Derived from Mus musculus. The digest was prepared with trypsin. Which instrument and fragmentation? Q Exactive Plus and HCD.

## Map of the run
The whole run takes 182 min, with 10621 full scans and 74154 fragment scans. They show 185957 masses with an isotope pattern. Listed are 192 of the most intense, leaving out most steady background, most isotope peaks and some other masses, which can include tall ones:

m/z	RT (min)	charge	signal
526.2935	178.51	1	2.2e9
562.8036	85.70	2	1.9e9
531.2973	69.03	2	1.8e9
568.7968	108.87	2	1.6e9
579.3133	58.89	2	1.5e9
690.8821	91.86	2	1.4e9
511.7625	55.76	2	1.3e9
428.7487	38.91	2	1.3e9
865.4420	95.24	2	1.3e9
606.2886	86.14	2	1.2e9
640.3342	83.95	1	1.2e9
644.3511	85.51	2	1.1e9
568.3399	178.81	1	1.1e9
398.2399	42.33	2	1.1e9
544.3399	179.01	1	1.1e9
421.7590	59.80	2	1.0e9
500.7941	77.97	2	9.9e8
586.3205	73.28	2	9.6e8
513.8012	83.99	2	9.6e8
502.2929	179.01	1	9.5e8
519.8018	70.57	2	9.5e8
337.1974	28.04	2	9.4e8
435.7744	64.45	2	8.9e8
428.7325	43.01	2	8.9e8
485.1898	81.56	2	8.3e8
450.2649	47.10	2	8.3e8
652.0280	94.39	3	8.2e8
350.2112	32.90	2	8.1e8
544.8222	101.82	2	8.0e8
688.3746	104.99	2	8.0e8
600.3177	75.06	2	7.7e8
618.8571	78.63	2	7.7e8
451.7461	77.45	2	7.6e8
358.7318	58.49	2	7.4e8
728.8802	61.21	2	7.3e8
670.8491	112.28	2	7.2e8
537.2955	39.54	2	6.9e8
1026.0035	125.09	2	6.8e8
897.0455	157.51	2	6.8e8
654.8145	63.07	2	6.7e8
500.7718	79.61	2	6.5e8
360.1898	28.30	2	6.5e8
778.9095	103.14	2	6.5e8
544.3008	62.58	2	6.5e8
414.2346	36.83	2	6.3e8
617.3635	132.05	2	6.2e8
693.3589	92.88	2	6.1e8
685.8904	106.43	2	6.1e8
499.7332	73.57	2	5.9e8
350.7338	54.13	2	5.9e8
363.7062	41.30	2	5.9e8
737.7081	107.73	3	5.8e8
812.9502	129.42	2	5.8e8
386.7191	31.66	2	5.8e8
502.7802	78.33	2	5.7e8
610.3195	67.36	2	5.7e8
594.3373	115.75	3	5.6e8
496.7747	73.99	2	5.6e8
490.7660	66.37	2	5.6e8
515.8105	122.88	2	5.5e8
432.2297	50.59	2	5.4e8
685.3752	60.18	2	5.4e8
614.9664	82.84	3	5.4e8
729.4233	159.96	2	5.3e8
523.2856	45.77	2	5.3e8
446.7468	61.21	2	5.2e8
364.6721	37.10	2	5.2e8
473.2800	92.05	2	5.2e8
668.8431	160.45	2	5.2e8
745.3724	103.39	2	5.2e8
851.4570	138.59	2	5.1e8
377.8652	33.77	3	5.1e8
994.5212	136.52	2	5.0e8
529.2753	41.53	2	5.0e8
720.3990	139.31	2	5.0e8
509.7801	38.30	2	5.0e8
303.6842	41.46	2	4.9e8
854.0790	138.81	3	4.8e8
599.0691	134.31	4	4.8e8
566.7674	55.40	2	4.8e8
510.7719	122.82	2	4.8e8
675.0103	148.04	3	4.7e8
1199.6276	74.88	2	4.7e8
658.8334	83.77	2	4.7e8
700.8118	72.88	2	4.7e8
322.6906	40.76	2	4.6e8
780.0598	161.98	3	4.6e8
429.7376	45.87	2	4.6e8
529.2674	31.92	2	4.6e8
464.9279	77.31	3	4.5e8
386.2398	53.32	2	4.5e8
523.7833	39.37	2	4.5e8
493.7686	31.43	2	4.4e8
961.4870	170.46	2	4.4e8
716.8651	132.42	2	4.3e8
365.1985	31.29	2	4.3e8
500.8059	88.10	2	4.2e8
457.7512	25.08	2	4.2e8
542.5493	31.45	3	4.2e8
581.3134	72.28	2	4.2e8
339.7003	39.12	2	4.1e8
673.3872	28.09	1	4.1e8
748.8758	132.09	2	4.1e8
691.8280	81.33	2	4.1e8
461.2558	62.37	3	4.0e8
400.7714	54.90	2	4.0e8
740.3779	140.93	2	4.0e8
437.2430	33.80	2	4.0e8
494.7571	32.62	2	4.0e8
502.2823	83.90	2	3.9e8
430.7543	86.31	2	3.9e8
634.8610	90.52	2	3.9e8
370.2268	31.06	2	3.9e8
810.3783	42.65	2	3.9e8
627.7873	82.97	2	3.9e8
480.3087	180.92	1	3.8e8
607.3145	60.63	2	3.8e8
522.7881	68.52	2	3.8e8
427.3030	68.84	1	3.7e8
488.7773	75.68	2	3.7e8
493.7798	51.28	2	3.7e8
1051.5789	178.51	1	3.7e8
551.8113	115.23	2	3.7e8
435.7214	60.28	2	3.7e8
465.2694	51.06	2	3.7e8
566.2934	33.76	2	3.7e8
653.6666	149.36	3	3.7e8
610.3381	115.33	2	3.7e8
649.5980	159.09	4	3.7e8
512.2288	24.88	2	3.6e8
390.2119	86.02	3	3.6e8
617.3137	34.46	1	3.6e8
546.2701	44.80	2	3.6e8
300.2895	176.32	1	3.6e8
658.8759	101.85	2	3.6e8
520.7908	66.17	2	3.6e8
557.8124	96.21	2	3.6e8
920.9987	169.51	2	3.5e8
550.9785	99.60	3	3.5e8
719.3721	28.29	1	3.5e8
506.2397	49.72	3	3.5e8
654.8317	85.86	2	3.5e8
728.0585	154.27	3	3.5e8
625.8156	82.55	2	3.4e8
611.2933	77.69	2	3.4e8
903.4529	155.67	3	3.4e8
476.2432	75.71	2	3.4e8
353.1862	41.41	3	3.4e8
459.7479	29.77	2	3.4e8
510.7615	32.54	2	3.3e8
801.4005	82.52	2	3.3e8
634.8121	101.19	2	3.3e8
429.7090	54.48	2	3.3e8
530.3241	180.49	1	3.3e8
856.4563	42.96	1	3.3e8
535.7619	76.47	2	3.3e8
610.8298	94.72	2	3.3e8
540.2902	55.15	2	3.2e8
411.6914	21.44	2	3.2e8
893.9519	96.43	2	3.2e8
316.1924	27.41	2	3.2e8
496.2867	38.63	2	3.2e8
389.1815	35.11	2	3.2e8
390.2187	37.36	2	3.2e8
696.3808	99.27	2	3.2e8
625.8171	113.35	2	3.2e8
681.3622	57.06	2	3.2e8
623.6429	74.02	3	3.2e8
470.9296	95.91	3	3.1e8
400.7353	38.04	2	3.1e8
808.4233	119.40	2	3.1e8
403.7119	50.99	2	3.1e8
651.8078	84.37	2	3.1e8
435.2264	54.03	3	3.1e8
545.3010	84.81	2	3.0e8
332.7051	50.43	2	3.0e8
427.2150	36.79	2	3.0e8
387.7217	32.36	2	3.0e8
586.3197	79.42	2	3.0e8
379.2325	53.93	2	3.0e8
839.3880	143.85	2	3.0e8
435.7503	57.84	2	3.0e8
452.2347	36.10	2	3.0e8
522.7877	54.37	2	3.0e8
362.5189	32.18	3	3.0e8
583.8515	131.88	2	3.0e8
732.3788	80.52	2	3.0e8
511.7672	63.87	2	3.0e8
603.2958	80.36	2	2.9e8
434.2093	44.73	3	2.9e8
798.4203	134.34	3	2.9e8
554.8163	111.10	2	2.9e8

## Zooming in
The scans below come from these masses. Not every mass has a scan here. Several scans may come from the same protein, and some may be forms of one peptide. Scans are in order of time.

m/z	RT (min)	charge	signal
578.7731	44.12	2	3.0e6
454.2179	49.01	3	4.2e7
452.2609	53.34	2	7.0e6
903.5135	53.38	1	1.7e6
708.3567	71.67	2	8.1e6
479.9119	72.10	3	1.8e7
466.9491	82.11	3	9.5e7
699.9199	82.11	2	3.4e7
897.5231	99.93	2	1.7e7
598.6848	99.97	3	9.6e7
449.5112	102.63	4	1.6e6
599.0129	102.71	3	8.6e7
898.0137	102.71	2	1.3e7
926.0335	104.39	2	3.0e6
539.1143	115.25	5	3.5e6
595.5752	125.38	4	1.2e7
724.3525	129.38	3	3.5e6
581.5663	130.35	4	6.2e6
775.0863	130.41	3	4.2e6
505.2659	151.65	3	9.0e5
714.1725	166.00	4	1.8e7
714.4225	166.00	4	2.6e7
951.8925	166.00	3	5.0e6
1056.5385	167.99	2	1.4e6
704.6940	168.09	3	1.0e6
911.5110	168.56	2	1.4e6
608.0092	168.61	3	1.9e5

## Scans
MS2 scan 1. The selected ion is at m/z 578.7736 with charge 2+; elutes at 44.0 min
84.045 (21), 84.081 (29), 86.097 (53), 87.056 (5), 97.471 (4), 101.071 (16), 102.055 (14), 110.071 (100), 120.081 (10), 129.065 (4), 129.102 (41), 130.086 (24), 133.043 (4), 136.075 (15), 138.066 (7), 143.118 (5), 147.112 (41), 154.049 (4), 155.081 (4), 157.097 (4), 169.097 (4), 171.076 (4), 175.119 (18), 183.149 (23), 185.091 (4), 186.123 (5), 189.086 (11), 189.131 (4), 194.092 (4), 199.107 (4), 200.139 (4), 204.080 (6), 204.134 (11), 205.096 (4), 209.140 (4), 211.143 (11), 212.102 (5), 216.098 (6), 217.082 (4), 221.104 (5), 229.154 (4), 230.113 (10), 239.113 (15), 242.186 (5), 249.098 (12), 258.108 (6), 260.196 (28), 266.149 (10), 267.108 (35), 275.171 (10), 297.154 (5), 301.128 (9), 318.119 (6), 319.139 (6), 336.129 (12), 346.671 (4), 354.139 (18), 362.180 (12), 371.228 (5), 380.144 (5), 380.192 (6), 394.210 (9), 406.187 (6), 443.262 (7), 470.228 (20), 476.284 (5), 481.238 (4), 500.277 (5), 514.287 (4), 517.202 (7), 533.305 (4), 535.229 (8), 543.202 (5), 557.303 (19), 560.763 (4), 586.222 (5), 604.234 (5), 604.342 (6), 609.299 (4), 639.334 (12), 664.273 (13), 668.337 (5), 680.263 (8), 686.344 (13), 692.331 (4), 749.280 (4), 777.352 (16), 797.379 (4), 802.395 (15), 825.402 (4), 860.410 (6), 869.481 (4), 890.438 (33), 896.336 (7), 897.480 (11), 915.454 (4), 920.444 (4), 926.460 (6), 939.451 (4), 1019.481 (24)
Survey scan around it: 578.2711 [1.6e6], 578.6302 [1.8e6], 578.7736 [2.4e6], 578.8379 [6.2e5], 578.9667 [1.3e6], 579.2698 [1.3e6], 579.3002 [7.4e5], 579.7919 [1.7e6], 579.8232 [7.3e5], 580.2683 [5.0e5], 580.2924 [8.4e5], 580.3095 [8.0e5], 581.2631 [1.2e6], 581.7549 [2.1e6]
Possible identities: {"HELLEEAC(cam)R": "firm, 99%"}
Protein: Liprin-alpha-3 (Ppfia3, P60469)
Peak identities: y1 = 175.12 | y3 = 406.19 | y4 = 535.23 | y5 = 664.27 | y6 = 777.35 | y7 = 890.44 | y8 = 1019.48 | b2 = 267.11 | b3 = 380.19 | y2-17 = 318.12 | b2-18 = 249.10 | b3-18 = 362.18 | a2 = 239.11 | imm(E-18) = 84.05 | imm(L/I) = 86.10 | imm(E) = 102.06 | imm(H) = 110.07 | imm(C(cam)) = 133.04

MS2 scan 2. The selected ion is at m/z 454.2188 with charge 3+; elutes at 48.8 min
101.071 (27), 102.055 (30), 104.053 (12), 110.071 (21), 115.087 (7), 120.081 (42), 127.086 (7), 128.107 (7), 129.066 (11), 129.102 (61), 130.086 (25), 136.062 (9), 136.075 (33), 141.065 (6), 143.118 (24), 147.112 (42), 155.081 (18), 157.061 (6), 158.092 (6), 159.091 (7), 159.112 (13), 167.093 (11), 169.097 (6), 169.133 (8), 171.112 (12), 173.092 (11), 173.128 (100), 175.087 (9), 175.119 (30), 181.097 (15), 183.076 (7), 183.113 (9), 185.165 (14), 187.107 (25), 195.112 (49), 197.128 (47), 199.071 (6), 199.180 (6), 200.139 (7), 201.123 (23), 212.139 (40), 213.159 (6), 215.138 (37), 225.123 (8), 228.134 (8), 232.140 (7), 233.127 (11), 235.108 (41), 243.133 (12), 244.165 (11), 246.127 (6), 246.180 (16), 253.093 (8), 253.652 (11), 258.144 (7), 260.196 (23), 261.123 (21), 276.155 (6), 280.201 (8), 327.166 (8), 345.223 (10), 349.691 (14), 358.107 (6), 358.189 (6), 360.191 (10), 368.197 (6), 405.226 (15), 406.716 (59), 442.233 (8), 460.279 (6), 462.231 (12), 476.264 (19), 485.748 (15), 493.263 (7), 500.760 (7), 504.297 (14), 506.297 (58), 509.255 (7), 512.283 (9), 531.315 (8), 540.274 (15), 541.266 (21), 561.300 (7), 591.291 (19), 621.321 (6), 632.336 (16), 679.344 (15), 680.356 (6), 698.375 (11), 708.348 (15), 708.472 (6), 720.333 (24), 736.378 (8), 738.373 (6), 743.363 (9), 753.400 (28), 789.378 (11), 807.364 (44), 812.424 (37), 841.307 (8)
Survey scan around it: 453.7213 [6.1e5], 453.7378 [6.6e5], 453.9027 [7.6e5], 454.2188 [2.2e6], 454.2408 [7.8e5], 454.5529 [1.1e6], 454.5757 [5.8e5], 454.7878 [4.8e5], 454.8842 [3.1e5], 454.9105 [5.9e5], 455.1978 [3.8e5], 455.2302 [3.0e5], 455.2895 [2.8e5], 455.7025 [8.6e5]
Possible identities: {"DFQSGQH(cam)VMVR": "tentative, 40%", "anything else": "tentative, 60%"}
Protein: Vesicle-fusing ATPase (Nsf, P46460), if the peptide is right
Peak identities: y1 = 175.12 | y3 = 405.23 | y4 = 504.30 | y5 = 698.38 | y5^2 = 349.69 | y7^2 = 442.23 | y8^2 = 485.75 | y1-17 = 158.09 | y9-17^2 = 541.27 | a2 = 235.11 | imm(Q) = 101.07 | imm(M) = 104.05 | imm(H) = 110.07 | imm(F) = 120.08

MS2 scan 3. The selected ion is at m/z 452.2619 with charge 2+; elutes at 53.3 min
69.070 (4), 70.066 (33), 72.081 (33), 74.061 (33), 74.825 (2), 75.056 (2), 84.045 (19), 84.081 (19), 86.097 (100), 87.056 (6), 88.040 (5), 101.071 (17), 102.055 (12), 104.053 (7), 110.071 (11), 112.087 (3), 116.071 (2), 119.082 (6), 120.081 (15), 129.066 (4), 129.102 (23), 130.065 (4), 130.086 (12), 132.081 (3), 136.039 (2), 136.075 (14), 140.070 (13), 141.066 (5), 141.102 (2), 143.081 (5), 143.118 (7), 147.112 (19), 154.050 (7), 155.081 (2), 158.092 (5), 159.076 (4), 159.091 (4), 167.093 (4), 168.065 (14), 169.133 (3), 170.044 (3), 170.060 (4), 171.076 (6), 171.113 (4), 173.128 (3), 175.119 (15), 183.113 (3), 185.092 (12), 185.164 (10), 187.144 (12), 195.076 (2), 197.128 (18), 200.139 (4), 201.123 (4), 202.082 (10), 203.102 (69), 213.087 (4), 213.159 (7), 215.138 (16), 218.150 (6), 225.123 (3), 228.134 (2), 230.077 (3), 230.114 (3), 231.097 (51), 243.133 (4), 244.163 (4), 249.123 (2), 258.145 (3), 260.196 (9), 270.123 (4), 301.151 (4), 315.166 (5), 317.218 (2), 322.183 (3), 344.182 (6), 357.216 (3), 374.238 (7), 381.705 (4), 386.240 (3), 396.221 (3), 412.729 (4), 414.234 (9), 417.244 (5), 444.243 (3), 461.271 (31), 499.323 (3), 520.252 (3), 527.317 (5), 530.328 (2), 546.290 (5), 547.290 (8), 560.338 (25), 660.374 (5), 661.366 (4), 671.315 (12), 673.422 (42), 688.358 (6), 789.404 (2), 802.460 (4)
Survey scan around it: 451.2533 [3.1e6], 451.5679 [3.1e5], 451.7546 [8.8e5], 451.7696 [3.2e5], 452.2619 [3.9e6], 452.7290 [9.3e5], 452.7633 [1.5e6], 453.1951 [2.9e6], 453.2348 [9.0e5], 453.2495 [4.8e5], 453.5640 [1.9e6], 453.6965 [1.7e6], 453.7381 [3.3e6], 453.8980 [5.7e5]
Possible identities: {"TQ(deam)LVSNLK": "firm, 99%"}
Protein: Aspartate aminotransferase, mitochondrial (Got2, P05202)
Peak identities: y1 = 147.11 | y2 = 260.20 | y3 = 374.24 | y4 = 461.27 | y5 = 560.34 | y6 = 673.42 | y7 = 802.46 | b2 = 231.10 | b3 = 344.18 | y1-18 = 129.10 | y1-17 = 130.09 | y3-17 = 357.22 | y4-17 = 444.24 | b2-18 = 213.09 | a1 = 74.06 | a2 = 203.10 | int. LV-28 = 185.16 | int. NL-28 = 200.14 | int. SN = 202.08 | int. LV = 213.16 | int. Q(deam)L-28 = 215.14 | int. NL = 228.13 | int. Q(deam)L = 243.13 | int. VSN = 301.15 | int. SNL = 315.17 | int. LVSN = 414.23 | imm(V) = 72.08 | imm(K-17) = 84.08 | imm(L/I) = 86.10 | imm(N) = 87.06

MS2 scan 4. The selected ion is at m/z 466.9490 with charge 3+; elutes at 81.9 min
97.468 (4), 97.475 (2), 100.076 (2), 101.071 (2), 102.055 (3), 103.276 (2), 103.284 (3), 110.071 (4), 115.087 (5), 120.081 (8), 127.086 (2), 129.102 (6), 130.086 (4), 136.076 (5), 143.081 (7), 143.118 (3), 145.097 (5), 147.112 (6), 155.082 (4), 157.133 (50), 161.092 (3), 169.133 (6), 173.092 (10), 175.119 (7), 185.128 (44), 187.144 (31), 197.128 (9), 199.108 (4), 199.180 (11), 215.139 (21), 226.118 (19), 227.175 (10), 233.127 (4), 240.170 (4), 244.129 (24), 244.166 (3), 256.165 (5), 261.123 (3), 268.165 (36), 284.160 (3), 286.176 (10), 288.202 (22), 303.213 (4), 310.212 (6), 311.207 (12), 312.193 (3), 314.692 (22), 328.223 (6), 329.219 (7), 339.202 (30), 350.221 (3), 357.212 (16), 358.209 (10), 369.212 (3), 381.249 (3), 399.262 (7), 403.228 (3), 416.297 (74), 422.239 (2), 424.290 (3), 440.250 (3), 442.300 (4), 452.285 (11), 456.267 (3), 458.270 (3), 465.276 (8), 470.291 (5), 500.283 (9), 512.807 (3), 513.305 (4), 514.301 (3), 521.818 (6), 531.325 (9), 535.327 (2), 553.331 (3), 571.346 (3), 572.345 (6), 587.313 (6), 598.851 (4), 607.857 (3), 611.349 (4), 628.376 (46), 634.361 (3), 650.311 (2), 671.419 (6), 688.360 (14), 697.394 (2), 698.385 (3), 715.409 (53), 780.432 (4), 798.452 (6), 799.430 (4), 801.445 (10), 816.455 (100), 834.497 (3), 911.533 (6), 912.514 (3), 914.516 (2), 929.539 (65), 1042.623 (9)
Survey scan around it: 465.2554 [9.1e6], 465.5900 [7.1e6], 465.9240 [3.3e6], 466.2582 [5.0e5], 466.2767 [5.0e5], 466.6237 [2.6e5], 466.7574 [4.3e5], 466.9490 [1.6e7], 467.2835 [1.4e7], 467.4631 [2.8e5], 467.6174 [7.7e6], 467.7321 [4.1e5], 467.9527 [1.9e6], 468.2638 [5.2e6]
Possible identities: {"IAATILTSPDLRK": "firm, 99%"}
Protein: Aspartate aminotransferase, mitochondrial (Got2, P05202)
Peak identities: y1 = 147.11 | y2 = 303.21 | y3 = 416.30 | y4 = 531.33 | y5 = 628.38 | y5^2 = 314.69 | y6 = 715.41 | y6^2 = 358.21 | y7 = 816.46 | y8 = 929.54 | y8^2 = 465.28 | y9 = 1042.62 | y9^2 = 521.82 | y10^2 = 572.35 | y11^2 = 607.86 | b2 = 185.13 | b3 = 256.17 | b4 = 357.21 | b5 = 470.29 | y1-18 = 129.10 | y1-17 = 130.09 | y4-17 = 514.30 | y5-17 = 611.35 | y6-18 = 697.39 | y6-17 = 698.39 | y7-18 = 798.45 | y7-17 = 799.43 | y8-18 = 911.53 | y8-17 = 912.51 | y8-18^2 = 456.27 | y9-18^2 = 512.81 | y11-18^2 = 598.85 | b4-18 = 339.20 | b5-18 = 452.29 | a2 = 157.13 | a4 = 329.22 | a5 = 442.30 | int. AA-28 = 115.09 | int. AA = 143.08 | int. AT-28 = 145.10 | int. AT-18 = 155.08 | int. AT = 173.09 | int. TI-28 = 187.14 | int. TI-18 = 197.13 | int. IL-28 = 199.18 | int. TI = 215.14 | int. AAT-18 = 226.12 | int. IL = 227.18 | int. AAT = 244.13 | int. ATI-18 = 268.17 | int. ATI = 286.18 | int. TIL-18 = 310.21 | int. TIL = 328.22 | int. ATIL = 399.26 | y9-18^2 iso1 = 513.31

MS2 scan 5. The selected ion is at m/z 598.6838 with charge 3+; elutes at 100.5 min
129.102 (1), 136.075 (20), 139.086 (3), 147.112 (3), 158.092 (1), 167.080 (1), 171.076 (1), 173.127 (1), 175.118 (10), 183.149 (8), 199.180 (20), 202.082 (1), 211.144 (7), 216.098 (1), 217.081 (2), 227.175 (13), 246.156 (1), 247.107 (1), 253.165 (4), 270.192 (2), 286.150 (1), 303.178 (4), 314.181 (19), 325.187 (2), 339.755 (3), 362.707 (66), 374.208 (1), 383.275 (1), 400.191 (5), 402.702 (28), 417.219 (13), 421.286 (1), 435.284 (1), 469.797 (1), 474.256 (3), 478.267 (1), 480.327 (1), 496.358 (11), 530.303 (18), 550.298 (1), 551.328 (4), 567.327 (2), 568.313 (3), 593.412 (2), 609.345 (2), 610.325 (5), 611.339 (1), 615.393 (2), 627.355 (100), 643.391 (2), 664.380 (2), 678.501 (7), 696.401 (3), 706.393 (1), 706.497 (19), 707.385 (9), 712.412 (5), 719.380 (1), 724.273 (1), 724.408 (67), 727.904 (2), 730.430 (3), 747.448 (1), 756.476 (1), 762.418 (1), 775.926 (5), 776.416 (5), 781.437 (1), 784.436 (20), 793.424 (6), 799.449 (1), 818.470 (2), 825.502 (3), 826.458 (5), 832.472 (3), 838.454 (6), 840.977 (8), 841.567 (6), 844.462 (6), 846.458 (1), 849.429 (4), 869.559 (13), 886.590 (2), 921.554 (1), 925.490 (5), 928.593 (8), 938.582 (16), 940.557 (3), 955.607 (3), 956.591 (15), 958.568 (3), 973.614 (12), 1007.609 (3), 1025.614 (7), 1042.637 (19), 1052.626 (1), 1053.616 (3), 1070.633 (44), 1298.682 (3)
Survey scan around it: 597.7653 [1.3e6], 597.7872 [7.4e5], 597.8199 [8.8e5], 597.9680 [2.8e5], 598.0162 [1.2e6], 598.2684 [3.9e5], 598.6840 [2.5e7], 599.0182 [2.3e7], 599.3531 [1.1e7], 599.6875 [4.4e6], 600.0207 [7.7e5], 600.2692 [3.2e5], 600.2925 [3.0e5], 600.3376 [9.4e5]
Possible identities: {"ILIRPLYSNPPLNGAR": "firm, 99%"}
Protein: Aspartate aminotransferase, mitochondrial (Got2, P05202)
Peak identities: y1 = 175.12 | y2 = 246.16 | y3 = 303.18 | y4 = 417.22 | y5 = 530.30 | y6 = 627.36 | y6^2 = 314.18 | y7 = 724.41 | y7^2 = 362.71 | y8 = 838.45 | y9 = 925.49 | y12 = 1298.68 | y14^2 = 784.44 | y15^2 = 840.98 | b2 = 227.18 | b4 = 496.36 | b5 = 593.41 | b6 = 706.50 | b7 = 869.56 | b7^2 = 435.28 | b8 = 956.59 | b9 = 1070.63 | y1-17 = 158.09 | y3-17 = 286.15 | y4-17 = 400.19 | y6-17 = 610.33 | y7-17 = 707.39 | y13-17^2 = 719.38 | y14-17^2 = 775.93 | y15-17^2 = 832.47 | b8-18 = 938.58 | b8-18^2 = 469.80 | b9-18 = 1052.63 | a2 = 199.18 | a6 = 678.50 | a7 = 841.57 | a8 = 928.59 | a9 = 1042.64 | int. PL-28 = 183.15 | int. SN = 202.08 | int. PL = 211.14 | int. IR = 270.19 | int. PLN = 325.19 | int. PLY = 374.21 | int. LIR = 383.28 | int. LIRP = 480.33 | int. PPLNGA = 550.30 | imm(Y) = 136.08

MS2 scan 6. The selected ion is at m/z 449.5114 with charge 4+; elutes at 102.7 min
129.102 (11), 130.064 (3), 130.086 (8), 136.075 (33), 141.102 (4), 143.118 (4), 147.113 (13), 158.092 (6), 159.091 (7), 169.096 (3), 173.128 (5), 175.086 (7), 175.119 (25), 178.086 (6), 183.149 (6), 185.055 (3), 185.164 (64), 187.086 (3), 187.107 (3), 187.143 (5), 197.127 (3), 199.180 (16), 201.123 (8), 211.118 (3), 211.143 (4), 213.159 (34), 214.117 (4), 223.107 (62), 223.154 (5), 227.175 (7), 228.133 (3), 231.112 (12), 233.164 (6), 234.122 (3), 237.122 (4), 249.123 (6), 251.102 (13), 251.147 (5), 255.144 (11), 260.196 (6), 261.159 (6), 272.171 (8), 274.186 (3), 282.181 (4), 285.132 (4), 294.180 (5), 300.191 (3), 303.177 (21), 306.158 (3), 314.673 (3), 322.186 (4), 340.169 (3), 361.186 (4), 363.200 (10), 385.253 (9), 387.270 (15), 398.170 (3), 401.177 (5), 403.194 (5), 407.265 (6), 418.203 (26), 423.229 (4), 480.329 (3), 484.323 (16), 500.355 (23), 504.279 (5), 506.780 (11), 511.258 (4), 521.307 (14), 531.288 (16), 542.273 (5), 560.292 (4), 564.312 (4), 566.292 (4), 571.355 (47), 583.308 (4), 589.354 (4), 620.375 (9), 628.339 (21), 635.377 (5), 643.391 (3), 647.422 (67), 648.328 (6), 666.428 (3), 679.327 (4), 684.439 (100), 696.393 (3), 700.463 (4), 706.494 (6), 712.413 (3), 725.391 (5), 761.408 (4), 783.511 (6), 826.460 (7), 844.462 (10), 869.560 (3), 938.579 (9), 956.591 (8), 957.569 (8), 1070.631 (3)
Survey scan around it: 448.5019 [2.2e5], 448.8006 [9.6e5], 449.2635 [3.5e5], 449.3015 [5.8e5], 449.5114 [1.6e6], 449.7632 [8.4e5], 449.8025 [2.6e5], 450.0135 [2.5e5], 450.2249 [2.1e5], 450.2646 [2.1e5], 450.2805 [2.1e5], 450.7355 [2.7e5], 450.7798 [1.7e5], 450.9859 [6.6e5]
Relative to scan 5, this peptide measures about 0.99 Da heavier. Shared peaks include scan 5's b2, b6, b7, b8, b9, y1 and y3. Moved by the same mass, divided by the ion's charge: that scan's y4 to 418.20, y5 to 531.29, y6 to 628.34, y6^2 to 314.67, y7 to 725.39.
Possible identities: {"ILIRPLYSNPPLN(deam)GAR": "firm, 99%"}
Protein: Aspartate aminotransferase, mitochondrial (Got2, P05202)
Peak identities: y1 = 175.12 | y3 = 303.18 | y4 = 418.20 | y5 = 531.29 | y6 = 628.34 | y6^2 = 314.67 | y7 = 725.39 | y7^2 = 363.20 | b2 = 227.18 | b6 = 706.49 | b7 = 869.56 | b8 = 956.59 | b9 = 1070.63 | y1-17 = 158.09 | y4-17 = 401.18 | y6-17^2 = 306.16 | b8-18 = 938.58 | a2 = 199.18 | int. LIRP = 480.33 | imm(Y) = 136.08

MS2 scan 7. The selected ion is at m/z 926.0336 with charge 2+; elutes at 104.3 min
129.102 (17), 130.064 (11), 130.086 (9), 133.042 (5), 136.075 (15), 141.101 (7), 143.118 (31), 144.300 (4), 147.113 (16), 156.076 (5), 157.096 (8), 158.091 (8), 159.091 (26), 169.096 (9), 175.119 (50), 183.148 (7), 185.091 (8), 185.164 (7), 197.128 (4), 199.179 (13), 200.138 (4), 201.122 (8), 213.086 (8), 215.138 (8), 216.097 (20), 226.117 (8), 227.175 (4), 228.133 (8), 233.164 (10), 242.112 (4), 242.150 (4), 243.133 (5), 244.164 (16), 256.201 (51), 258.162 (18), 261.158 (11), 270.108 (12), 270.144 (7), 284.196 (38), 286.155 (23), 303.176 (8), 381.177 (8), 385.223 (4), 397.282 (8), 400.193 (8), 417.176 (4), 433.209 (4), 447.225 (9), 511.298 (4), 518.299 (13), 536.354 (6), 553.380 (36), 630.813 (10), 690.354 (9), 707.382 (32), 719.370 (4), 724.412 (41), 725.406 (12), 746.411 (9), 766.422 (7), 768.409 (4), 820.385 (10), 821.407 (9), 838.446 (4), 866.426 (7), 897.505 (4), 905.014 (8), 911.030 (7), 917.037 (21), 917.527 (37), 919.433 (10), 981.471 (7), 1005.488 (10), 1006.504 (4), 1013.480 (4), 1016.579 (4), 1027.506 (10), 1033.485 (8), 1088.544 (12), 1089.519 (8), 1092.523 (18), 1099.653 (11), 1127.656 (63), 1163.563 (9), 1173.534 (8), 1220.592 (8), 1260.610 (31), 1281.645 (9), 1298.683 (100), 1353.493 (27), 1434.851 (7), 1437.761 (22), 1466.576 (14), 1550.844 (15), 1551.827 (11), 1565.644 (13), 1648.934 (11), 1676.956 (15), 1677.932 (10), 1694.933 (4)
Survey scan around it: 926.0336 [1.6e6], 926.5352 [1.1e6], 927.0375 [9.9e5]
Compared with scan 5, the neutral mass is about 57.02 Da heavier. Recurring here: scan 5's y1, y3, y7, y8 and y12. Shifted by that mass: scan 5's b2 to 284.20, b4 to 553.38, b9 to 1127.66.
Possible identities: {"(cam)-ILIRPLYSNPPLNGAR": "fair, 70%", "anything else": "speculative, 30%"}
Protein: Aspartate aminotransferase, mitochondrial (Got2, P05202), if the peptide is right
Peak identities: y1 = 175.12 | y3 = 303.18 | y7 = 724.41 | y8 = 838.45 | y10 = 1088.54 | y12 = 1298.68 | b2 = 284.20 | b3 = 397.28 | b4 = 553.38 | b9 = 1127.66 | b12 = 1434.85 | b15 = 1676.96 | y1-17 = 158.09 | y3-17 = 286.16 | y4-17 = 400.19 | y7-17 = 707.38 | y12-17 = 1281.65 | y13-17 = 1437.76 | y13-17^2 = 719.37 | y14-17 = 1550.84 | b4-17 = 536.35 | b13-17^2 = 766.42 | a1 = 143.12 | a2 = 256.20 | precursor-18^2 = 917.04 | precursor-17^2 = 917.53 | int. LI-28 = 199.18 | int. LN-28 = 200.14 | int. LI = 227.18 | int. LN = 228.13 | imm(Y) = 136.08

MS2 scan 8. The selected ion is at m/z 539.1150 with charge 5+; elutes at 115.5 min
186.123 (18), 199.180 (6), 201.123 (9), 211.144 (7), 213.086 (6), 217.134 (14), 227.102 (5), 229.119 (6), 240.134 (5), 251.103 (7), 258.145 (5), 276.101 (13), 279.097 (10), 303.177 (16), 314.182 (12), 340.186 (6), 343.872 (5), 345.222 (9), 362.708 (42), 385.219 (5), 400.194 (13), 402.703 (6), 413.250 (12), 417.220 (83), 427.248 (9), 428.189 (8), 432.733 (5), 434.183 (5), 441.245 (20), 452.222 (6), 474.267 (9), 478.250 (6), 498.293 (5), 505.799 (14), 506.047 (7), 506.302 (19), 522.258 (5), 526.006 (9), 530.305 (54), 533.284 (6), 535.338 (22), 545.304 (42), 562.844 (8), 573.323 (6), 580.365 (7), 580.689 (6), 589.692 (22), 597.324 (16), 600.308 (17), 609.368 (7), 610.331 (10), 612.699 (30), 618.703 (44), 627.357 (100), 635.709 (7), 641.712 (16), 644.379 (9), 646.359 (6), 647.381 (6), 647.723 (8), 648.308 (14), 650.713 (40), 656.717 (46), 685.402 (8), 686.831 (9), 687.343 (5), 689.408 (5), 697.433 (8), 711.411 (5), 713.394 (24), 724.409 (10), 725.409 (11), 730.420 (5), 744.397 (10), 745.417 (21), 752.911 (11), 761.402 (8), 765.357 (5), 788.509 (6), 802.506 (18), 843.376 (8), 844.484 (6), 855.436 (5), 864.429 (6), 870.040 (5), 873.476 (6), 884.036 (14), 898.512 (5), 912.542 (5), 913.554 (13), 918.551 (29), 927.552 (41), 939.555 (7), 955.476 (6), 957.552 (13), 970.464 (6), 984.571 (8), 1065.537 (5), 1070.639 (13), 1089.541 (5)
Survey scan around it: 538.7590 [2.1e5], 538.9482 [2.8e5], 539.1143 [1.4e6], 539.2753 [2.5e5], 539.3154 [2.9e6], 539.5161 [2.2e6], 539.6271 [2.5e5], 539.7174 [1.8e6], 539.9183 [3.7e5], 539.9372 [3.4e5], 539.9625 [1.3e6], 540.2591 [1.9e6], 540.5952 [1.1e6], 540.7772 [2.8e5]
Relative to scan 5, the neutral mass is about 897.51 Da heavier. The peaks in common include scan 5's y3, y4, y5, y6, y6^2, y7 and y7^2. Moved by the same mass, divided by the ion's charge: scan 5's b7^2 to 884.04 (b14^2 here).
Possible identities: {"RVESQLK(cam)ILIRPLYSNPPLNGAR": "good, 90%"}
Protein: Aspartate aminotransferase, mitochondrial (Got2, P05202)
Peak identities: y3 = 303.18 | y4 = 417.22 | y5 = 530.31 | y6 = 627.36 | y6^2 = 314.18 | y7 = 724.41 | y7^2 = 362.71 | b3 = 385.22 | b5 = 600.31 | b6 = 713.39 | b7 = 898.51 | b8^2 = 506.30 | b9^2 = 562.84 | b11^2 = 697.43 | b13^2 = 802.51 | b13^3 = 535.34 | b14^2 = 884.04 | b14^3 = 589.69 | b15^2 = 927.55 | b15^3 = 618.70 | b16^2 = 984.57 | b16^3 = 656.72 | y4-17 = 400.19 | y6-17 = 610.33 | b7-17^2 = 441.25 | b15-18^2 = 918.55 | a6 = 685.40 | int. VE-28 = 201.12 | int. PL = 211.14 | int. VE = 229.12 | int. YS = 251.10

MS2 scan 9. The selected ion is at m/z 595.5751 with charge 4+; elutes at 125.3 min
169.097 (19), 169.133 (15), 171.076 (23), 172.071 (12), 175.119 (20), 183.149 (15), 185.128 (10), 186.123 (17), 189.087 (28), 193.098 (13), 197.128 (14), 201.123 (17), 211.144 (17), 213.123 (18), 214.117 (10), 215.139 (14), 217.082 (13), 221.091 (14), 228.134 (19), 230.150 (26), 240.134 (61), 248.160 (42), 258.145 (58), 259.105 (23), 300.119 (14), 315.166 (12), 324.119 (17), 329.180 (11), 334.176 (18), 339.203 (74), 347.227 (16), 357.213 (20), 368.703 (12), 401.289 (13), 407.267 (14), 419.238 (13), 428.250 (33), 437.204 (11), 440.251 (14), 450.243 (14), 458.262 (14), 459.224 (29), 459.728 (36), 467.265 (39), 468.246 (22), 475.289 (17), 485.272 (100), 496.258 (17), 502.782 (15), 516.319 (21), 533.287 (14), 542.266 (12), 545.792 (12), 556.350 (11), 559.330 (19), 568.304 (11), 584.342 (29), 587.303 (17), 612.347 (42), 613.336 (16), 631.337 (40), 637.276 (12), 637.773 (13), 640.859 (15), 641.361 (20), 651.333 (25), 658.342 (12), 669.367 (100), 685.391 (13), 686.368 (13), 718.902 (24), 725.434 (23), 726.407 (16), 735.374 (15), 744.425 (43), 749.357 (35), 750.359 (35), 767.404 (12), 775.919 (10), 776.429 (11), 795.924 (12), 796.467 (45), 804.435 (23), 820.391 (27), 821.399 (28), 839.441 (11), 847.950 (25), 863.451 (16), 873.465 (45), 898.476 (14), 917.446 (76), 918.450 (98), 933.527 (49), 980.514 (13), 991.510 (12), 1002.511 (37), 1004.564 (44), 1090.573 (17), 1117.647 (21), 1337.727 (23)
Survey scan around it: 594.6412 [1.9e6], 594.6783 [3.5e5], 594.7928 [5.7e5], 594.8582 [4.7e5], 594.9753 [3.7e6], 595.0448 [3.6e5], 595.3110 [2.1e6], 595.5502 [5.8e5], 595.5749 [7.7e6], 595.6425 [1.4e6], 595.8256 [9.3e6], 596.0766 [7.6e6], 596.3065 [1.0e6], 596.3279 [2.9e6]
Possible identities: {"(cam)-ISVAGVTSGNVGYLAHAIHQVTK": "fair, 70%", "anything else": "speculative, 30%"}
Protein: Aspartate aminotransferase, mitochondrial (Got2, P05202), if the peptide is right
Peak identities: y2 = 248.16 | y3 = 347.23 | y4 = 475.29 | y5 = 612.35 | y6 = 725.43 | y7 = 796.47 | y8 = 933.53 | y8^2 = 467.27 | y9 = 1004.56 | y9^2 = 502.78 | y10 = 1117.65 | y10^2 = 559.33 | y11^2 = 640.86 | y12 = 1337.73 | y12^2 = 669.37 | y13^2 = 718.90 | y14^2 = 775.92 | y15^2 = 804.44 | y16^2 = 847.95 | y17^2 = 898.48 | b2 = 258.15 | b3 = 357.21 | b4 = 428.25 | b5 = 485.27 | b6 = 584.34 | b7 = 685.39 | y4-17 = 458.26 | y14-17^2 = 767.40 | y15-17^2 = 795.92 | y16-17^2 = 839.44 | b2-18 = 240.13 | b3-18 = 339.20 | a2 = 230.15 | int. TS-18 = 171.08 | int. GN = 172.07 | int. LA = 185.13 | int. NV-28 = 186.12 | int. TS = 189.09 | int. GY-28 = 193.10 | int. VT = 201.12 | int. NV = 214.12 | int. GY = 221.09 | int. QV = 228.13 | int. SGN = 259.11 | int. SVAG = 315.17 | int. QVT = 329.18 | int. GYL = 334.18 | int. AIHQ = 450.24 | y11^2 iso1 = 641.36

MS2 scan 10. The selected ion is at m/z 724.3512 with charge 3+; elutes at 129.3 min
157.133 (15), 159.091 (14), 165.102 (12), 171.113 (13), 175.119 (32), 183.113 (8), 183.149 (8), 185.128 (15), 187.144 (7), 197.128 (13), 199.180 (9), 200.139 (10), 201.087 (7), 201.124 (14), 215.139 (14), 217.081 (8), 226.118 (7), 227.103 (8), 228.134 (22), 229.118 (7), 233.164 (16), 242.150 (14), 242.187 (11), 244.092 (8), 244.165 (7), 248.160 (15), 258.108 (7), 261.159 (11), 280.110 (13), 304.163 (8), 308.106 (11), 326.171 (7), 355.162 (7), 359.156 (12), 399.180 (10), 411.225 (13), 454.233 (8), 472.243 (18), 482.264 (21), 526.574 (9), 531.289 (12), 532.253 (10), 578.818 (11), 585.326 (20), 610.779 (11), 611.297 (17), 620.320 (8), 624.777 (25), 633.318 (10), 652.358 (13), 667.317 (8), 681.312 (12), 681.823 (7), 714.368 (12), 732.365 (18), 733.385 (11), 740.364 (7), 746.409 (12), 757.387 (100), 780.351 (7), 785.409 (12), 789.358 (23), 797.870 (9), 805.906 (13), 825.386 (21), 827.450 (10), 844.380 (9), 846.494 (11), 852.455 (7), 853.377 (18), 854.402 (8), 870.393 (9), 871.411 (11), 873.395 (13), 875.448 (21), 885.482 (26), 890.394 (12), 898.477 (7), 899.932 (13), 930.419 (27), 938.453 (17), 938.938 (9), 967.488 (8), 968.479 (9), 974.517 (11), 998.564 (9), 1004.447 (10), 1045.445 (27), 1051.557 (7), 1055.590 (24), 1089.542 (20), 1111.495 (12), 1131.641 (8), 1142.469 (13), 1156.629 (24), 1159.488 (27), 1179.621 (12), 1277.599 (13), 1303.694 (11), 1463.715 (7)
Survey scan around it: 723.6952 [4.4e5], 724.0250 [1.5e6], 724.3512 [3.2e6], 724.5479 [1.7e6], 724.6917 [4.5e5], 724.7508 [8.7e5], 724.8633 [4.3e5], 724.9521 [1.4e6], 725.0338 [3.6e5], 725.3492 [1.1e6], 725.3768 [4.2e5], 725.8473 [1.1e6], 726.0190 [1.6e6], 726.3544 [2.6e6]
Possible identities: {"DQIGM(ox)FC(cam)FTGLKPEQVER": "firm, 99%"}
Protein: Aspartate aminotransferase, mitochondrial (Got2, P05202)
Peak identities: y1 = 175.12 | y2 = 304.16 | y4 = 531.29 | y6 = 757.39 | y7 = 885.48 | y8 = 998.56 | y9 = 1055.59 | y10 = 1156.63 | y10^2 = 578.82 | y11 = 1303.69 | y11^2 = 652.36 | y12 = 1463.72 | y12^2 = 732.37 | y13^2 = 805.91 | b2 = 244.09 | y6-17 = 740.36 | int. PEQ = 355.16 | int. PEQV = 454.23

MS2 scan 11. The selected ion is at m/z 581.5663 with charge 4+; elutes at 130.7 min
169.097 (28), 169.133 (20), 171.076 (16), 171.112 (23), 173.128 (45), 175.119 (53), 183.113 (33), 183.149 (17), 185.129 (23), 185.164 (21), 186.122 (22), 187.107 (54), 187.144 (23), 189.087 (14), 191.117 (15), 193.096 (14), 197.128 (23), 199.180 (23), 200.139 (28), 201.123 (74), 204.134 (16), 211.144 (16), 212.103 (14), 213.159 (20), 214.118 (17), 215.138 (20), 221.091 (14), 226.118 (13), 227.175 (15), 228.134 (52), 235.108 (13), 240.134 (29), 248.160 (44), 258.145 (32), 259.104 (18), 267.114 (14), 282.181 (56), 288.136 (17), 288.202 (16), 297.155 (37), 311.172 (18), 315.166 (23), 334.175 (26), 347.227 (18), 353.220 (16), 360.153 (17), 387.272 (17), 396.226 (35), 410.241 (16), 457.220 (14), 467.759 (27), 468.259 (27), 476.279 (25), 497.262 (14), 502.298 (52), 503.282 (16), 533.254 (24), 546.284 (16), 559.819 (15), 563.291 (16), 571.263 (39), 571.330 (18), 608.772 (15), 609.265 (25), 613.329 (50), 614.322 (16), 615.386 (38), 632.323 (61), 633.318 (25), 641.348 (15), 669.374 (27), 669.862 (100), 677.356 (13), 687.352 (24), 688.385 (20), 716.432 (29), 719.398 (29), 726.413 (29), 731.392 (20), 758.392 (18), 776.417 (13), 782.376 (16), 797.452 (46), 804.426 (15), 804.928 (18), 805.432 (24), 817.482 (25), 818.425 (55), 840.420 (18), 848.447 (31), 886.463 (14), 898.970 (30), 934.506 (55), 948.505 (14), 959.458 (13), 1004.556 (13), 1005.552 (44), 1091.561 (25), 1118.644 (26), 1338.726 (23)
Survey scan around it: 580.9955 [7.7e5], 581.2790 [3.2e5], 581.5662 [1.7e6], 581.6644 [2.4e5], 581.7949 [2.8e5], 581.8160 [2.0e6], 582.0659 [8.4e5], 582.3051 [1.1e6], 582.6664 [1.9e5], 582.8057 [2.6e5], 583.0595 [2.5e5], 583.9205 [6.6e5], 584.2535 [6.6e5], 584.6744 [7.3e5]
Possible identities: {"ISVAGVTSGNVGYLAHAIHQ(deam)VTK": "firm, 98%"}
Protein: Aspartate aminotransferase, mitochondrial (Got2, P05202)
Peak identities: y2 = 248.16 | y3 = 347.23 | y4 = 476.28 | y5 = 613.33 | y6 = 726.41 | y7 = 797.45 | y8 = 934.51 | y8^2 = 467.76 | y9 = 1005.55 | y9^2 = 503.28 | y10 = 1118.64 | y10^2 = 559.82 | y11^2 = 641.35 | y12 = 1338.73 | y12^2 = 669.86 | y13^2 = 719.40 | y14^2 = 776.42 | y15^2 = 804.93 | y16^2 = 848.45 | y17^2 = 898.97 | y18^2 = 948.51 | b2 = 201.12 | b10 = 886.46 | b2-18 = 183.11 | b3-18 = 282.18 | b4-18 = 353.22 | b5-18 = 410.24 | a2 = 173.13 | int. VAG = 228.13 | int. SVA-18 = 240.13 | int. SVA = 258.15 | int. SGN = 259.10 | int. SVAG = 315.17 | int. GYL = 334.18 | int. TSGN = 360.15 | y8^2 iso1 = 468.26 | y15^2 iso1 = 805.43

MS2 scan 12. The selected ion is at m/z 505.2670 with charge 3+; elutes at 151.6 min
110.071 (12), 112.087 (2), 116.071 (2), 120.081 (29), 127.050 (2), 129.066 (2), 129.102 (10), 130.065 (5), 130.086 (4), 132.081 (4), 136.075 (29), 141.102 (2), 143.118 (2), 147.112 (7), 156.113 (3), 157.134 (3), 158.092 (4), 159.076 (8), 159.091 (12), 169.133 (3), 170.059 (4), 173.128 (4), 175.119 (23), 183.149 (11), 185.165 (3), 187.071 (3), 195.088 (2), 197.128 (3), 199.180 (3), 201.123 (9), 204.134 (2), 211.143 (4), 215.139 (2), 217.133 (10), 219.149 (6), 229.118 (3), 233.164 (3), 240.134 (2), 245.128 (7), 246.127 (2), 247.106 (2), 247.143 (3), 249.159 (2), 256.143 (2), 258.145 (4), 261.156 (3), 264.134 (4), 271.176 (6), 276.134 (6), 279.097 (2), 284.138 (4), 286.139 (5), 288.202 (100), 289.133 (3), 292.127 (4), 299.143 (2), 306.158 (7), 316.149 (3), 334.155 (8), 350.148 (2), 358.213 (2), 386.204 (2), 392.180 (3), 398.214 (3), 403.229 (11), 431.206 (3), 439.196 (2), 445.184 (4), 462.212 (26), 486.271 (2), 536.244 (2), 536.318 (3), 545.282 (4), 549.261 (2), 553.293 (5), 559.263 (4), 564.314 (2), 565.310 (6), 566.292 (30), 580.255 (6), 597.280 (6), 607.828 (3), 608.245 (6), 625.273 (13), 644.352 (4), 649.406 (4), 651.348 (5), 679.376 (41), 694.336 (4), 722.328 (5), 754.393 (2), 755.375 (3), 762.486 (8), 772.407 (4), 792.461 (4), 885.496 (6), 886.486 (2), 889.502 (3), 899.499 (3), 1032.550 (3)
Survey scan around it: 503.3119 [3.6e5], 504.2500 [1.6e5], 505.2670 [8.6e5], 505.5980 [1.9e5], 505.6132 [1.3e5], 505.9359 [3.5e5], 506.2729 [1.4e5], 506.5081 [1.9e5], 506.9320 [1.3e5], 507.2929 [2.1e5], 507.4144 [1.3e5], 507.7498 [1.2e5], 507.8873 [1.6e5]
Possible identities: {"WFQYPIIYDIR": "firm, 99%"}
Protein: Prohibitin-2 (Phb2, O35129)
Peak identities: y1 = 175.12 | y2 = 288.20 | y3 = 403.23 | y4 = 566.29 | y5 = 679.38 | y6 = 792.46 | b2 = 334.16 | b3 = 462.21 | b4 = 625.27 | b5 = 722.33 | y1-17 = 158.09 | y2-17 = 271.18 | y3-17 = 386.20 | y4-17 = 549.26 | b3-17 = 445.18 | b4-17 = 608.25 | a2 = 306.16 | a4 = 597.28 | a5 = 694.34 | int. PI-28 = 183.15 | int. DI-28 = 201.12 | int. PI = 211.14 | int. DI = 229.12 | int. QY-28 = 264.13 | int. FQ = 276.13 | int. YD = 279.10 | int. QY = 292.13 | int. IYD = 392.18 | int. FQY = 439.20 | imm(R-17) = 112.09 | imm(F) = 120.08 | imm(Y) = 136.08 | imm(W) = 159.09

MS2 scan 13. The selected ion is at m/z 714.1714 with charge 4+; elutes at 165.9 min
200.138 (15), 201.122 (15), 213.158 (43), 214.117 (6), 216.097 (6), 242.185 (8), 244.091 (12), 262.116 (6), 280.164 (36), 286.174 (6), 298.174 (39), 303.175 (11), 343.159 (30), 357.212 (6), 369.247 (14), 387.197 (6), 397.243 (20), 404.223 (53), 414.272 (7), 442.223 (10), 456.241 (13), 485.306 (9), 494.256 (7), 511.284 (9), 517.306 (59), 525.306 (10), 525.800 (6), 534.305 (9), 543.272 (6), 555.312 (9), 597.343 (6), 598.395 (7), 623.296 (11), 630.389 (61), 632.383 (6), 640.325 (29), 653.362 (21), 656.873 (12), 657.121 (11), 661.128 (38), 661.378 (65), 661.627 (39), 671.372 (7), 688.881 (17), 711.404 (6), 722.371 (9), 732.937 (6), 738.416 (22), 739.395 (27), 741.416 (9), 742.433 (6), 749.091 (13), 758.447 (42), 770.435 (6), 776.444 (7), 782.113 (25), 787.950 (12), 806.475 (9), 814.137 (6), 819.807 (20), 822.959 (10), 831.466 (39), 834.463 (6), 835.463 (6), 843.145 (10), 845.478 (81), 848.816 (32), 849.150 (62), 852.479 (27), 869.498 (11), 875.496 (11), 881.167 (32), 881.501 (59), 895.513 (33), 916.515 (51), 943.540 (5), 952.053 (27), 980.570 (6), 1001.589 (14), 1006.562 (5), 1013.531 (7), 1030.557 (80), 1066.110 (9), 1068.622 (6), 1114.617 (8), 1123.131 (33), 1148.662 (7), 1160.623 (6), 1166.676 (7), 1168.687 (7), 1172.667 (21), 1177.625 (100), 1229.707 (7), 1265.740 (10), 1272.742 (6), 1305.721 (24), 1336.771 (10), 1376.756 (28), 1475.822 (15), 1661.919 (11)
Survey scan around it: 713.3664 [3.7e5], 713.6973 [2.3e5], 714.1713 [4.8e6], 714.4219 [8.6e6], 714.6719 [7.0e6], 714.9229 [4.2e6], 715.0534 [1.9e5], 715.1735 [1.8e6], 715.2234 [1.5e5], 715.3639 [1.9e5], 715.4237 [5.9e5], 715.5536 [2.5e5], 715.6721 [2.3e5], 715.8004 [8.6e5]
Possible identities: {"VLPSIVNEVLKSVVAKFNASQLITQR": "firm, 99%"}
Protein: Prohibitin-2 (Phb2, O35129)
Peak identities: y2 = 303.18 | y3 = 404.22 | y4 = 517.31 | y5 = 630.39 | y6 = 758.45 | y7 = 845.48 | y8 = 916.52 | y9 = 1030.56 | y10 = 1177.63 | y11 = 1305.72 | y11^2 = 653.36 | y12 = 1376.76 | y12^2 = 688.88 | y13 = 1475.82 | y13^2 = 738.42 | y14^2 = 787.95 | y15 = 1661.92 | y15^2 = 831.47 | y16^2 = 895.51 | y16^3 = 597.34 | y17^2 = 952.05 | y18^2 = 1001.59 | y19^2 = 1066.11 | y20^2 = 1123.13 | y20^3 = 749.09 | y21^2 = 1172.67 | y21^3 = 782.11 | y22^3 = 819.81 | y23^3 = 848.82 | y24^3 = 881.17 | y24^4 = 661.13 | b2 = 213.16 | b4 = 397.24 | b8 = 852.48 | y3-17 = 387.20 | y6-17 = 741.42 | y9-17 = 1013.53 | y15-17^2 = 822.96 | y17-17^2 = 943.54 | y20-17^2 = 1114.62 | b8-18 = 834.46 | a4 = 369.25 | int. AK = 200.14 | int. SI = 201.12 | int. VN = 214.12 | int. SQ = 216.10 | int. LK = 242.19 | int. NE = 244.09 | int. FN = 262.12 | int. LPS-18 = 280.16 | int. SVV = 286.17 | int. LPS = 298.17 | int. VNE = 343.16 | int. SVVA = 357.21 | int. VNEV = 442.22 | int. IVNE = 456.24 | int. PSIVN = 511.28 | int. PSIVNE = 640.33 | y24^4 iso1 = 661.38 | y24^4 iso2 = 661.63 | b8-18 iso1 = 835.46 | y23^3 iso1 = 849.15 | y24^3 iso1 = 881.50

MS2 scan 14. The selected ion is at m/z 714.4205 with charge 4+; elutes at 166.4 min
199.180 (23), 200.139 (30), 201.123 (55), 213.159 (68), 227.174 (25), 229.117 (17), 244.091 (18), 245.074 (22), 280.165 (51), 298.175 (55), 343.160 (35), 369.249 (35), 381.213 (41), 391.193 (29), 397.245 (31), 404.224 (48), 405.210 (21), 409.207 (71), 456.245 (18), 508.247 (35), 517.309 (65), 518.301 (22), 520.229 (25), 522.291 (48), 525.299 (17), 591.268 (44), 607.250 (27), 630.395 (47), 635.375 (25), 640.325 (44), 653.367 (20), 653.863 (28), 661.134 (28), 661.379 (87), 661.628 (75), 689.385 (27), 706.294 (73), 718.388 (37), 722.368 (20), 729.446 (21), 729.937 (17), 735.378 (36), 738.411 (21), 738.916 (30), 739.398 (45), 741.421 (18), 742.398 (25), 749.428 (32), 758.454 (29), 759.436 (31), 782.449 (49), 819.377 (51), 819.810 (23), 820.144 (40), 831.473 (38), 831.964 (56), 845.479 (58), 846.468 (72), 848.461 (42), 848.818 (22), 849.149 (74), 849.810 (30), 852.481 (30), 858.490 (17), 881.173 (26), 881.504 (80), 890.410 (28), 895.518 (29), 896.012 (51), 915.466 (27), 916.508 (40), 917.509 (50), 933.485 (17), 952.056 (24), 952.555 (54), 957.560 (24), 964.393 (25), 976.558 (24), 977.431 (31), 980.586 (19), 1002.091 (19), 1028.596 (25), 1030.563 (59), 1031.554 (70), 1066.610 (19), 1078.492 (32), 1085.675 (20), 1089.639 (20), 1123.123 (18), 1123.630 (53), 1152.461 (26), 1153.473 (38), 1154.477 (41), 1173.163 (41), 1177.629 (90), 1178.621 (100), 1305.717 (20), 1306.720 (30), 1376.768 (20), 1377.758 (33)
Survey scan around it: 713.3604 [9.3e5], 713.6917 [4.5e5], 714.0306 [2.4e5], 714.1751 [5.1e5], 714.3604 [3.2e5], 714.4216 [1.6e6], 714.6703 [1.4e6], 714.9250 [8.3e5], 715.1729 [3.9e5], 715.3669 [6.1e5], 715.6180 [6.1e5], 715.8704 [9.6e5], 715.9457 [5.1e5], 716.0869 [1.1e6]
Against scan 13, the neutral mass is about 1.00 Da heavier. Shared peaks include that scan's b2, b4, b8, y3, y4 and y5. Shifted by that mass: that scan's y6 to 759.44, y7 to 846.47, y8 to 917.51, y9 to 1031.55, y10 to 1178.62.
Possible identities: {"VLPSIVNEVLKSVVAKFNASQ(deam)LITQR": "fair, 70%", "VLPSIVNEVLKSVVAKFN(deam)ASQLITQR": "speculative, 20%"}
Protein: Prohibitin-2 (Phb2, O35129)
Peak identities for the leading candidate: y3 = 404.22 | y4 = 517.31 | y5 = 630.40 | y6 = 759.44 | y7 = 846.47 | y8 = 917.51 | y9 = 1031.55 | y10 = 1178.62 | y11 = 1306.72 | y11^2 = 653.86 | y12 = 1377.76 | y12^2 = 689.39 | y13^2 = 738.92 | y15^2 = 831.96 | y16^2 = 896.01 | y17^2 = 952.56 | y17^3 = 635.38 | y18^2 = 1002.09 | y19^2 = 1066.61 | y20^2 = 1123.63 | y20^3 = 749.43 | y21^2 = 1173.16 | y21^3 = 782.45 | y22^3 = 820.14 | y23^3 = 849.15 | y24^3 = 881.50 | y24^4 = 661.38 | b2 = 213.16 | b4 = 397.25 | b8 = 852.48 | y6-18 = 741.42 | a4 = 369.25 | int. LPS-18 = 280.17 | int. LPS = 298.18 | int. VNE = 343.16 | int. IVNE = 456.25 | y24^4 iso1 = 661.63

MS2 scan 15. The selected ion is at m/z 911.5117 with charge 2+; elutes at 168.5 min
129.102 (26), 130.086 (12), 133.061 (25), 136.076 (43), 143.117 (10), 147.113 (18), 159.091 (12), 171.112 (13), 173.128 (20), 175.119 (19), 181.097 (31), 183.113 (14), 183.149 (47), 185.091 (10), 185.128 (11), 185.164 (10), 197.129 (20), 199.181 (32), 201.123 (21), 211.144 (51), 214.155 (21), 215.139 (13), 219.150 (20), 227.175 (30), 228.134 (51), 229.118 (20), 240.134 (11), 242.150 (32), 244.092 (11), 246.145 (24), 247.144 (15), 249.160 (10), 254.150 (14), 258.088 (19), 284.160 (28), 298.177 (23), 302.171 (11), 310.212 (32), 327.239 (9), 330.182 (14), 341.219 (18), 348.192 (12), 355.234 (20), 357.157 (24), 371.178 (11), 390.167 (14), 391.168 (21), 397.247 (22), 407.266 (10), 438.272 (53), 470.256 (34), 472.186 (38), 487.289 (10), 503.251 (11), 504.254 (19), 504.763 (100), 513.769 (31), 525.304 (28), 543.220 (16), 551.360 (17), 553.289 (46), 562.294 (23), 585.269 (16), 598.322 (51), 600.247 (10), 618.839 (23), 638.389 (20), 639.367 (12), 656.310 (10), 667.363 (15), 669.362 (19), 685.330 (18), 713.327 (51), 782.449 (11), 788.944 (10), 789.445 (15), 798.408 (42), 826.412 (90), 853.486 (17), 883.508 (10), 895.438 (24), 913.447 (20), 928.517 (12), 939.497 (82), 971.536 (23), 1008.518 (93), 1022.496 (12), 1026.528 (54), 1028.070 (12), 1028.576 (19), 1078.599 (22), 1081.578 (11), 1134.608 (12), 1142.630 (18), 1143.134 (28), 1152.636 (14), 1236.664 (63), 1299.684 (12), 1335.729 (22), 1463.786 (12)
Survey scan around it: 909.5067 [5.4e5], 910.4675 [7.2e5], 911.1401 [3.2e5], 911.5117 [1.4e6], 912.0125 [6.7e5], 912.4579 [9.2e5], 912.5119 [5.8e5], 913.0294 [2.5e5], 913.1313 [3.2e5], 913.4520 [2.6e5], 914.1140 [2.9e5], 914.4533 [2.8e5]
Possible identities: {"IPC(cam)VDAGLISPLVQLLN": "good, 90%", "PIC(cam)VDAGLISPLVQLLN": "speculative, 5%"}
Protein: Rap1 GTPase-GDP dissociation stimulator 1 (Rap1gds1, E9Q912)
Peak identities for the leading candidate: y1 = 133.06 | y2 = 246.15 | y4 = 487.29 | b2 = 211.14 | b3 = 371.18 | b5 = 585.27 | b6 = 656.31 | b7 = 713.33 | b8 = 826.41 | b9 = 939.50 | b10 = 1026.53 | b12 = 1236.66 | b13 = 1335.73 | b14 = 1463.79 | y2-18 = 228.13 | y2-17 = 229.12 | y3-18 = 341.22 | y4-17 = 470.26 | b10-18 = 1008.52 | a2 = 183.15 | a7 = 685.33 | int. AGL = 242.15 | int. DAG = 244.09 | int. ISP = 298.18 | int. PLV = 310.21 | int. QLL = 355.23 | int. PC(cam)V = 357.16 | int. SPLV = 397.25 | int. PLVQ = 438.27 | int. PC(cam)VD = 472.19 | int. PC(cam)VDA = 543.22 | int. PC(cam)VDAG = 600.25

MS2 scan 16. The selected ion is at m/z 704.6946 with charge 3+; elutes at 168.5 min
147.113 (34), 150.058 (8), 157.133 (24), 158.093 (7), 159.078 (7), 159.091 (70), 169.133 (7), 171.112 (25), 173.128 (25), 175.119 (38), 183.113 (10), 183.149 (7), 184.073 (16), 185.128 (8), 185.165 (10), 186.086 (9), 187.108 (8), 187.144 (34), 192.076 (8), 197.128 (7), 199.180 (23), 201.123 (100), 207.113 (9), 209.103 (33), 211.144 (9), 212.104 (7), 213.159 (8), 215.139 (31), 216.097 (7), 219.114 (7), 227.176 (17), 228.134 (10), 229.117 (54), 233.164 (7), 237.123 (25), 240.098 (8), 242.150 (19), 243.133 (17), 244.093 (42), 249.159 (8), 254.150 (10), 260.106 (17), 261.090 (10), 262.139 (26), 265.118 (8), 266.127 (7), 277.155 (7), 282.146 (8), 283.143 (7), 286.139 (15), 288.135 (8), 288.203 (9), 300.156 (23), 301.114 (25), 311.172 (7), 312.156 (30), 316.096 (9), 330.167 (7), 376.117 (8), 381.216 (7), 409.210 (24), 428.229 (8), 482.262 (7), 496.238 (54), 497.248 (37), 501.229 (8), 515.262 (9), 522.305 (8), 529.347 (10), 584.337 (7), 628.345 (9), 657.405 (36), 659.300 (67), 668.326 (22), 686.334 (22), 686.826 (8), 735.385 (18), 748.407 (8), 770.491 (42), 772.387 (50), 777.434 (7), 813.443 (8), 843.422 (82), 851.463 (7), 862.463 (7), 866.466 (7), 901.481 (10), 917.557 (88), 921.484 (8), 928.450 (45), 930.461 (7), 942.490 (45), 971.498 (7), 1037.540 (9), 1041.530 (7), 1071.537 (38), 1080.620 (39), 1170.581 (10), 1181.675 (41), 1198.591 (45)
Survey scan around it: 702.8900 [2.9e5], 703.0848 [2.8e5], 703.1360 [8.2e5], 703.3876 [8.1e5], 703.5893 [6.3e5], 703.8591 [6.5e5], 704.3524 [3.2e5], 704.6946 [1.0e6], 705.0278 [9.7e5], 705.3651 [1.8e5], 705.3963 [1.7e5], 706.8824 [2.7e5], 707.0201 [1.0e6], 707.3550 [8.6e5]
Possible identities: {"WAGLSIGQDIEVALYSFDK": "firm, 99%"}
Protein: Vesicle-fusing ATPase (Nsf, P46460)
Peak identities: y1 = 147.11 | y2 = 262.14 | y3 = 409.21 | y4 = 496.24 | y5 = 659.30 | y6 = 772.39 | y7 = 843.42 | y8 = 942.49 | y9 = 1071.54 | b4 = 428.23 | b5 = 515.26 | b6 = 628.35 | b9 = 928.45 | b10 = 1041.53 | b11 = 1170.58 | b5-18 = 497.25 | int. AGL = 242.15 | int. EVA-18 = 282.15 | int. EVA = 300.16 | int. GQD = 301.11 | imm(W) = 159.09
Further peaks fit a co-eluting peptide: DITYFIQQLLR (2+, m/z 705.39): y1 = 175.12 | b2 = 229.12 | y2 = 288.20 | b3 = 330.17 | y4 = 529.35 | y5 = 657.41 | y6 = 770.49 | y7 = 917.56 | y8 = 1080.62

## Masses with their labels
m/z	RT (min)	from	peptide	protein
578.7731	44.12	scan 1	HELLEEAC(cam)R	Ppfia3
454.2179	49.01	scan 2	DFQSGQH(cam)VMVR (only a guess)	Nsf, if the peptide is right
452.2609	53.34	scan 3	TQ(deam)LVSNLK	Got2
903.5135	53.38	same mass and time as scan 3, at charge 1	TQ(deam)LVSNLK	Got2
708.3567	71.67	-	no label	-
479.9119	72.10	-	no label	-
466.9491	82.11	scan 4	IAATILTSPDLRK	Got2
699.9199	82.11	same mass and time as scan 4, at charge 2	IAATILTSPDLRK	Got2
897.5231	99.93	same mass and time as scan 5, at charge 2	ILIRPLYSNPPLNGAR	Got2
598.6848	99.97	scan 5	ILIRPLYSNPPLNGAR	Got2
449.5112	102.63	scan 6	ILIRPLYSNPPLN(deam)GAR	Got2
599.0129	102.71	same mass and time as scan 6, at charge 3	ILIRPLYSNPPLN(deam)GAR	Got2
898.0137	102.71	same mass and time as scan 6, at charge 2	ILIRPLYSNPPLN(deam)GAR	Got2
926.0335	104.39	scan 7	(cam)-ILIRPLYSNPPLNGAR (uncertain)	Got2, if the peptide is right
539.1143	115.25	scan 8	RVESQLK(cam)ILIRPLYSNPPLNGAR	Got2
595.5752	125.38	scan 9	(cam)-ISVAGVTSGNVGYLAHAIHQVTK (uncertain)	Got2, if the peptide is right
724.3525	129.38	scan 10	DQIGM(ox)FC(cam)FTGLKPEQVER	Got2
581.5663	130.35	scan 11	ISVAGVTSGNVGYLAHAIHQ(deam)VTK	Got2
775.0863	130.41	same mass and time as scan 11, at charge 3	ISVAGVTSGNVGYLAHAIHQ(deam)VTK	Got2
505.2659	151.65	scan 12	WFQYPIIYDIR	Phb2
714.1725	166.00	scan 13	VLPSIVNEVLKSVVAKFNASQLITQR	Phb2
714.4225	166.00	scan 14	VLPSIVNEVLKSVVAKFNASQ(deam)LITQR (site uncertain)	Phb2
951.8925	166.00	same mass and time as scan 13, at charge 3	VLPSIVNEVLKSVVAKFNASQLITQR	Phb2
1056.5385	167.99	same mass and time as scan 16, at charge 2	WAGLSIGQDIEVALYSFDK	Nsf
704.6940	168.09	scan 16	WAGLSIGQDIEVALYSFDK	Nsf
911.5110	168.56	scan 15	IPC(cam)VDAGLISPLVQLLN	Rap1gds1
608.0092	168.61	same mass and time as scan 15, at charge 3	IPC(cam)VDAGLISPLVQLLN	Rap1gds1

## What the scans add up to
- Scans 3, 4, 5, 6, 8, 10 and 11: 6 peptides of Aspartate aminotransferase, mitochondrial (Got2, P05202). These scans cover residues 303-338, 356-363, 376-393 and 408-430 of its 430 residues. Scans 7 and 9 may belong here too.
- Scans 12, 13 and 14: 2 peptides of Prohibitin-2 (Phb2, O35129). These scans cover residues 74-84 and 132-157 of its 299 residues.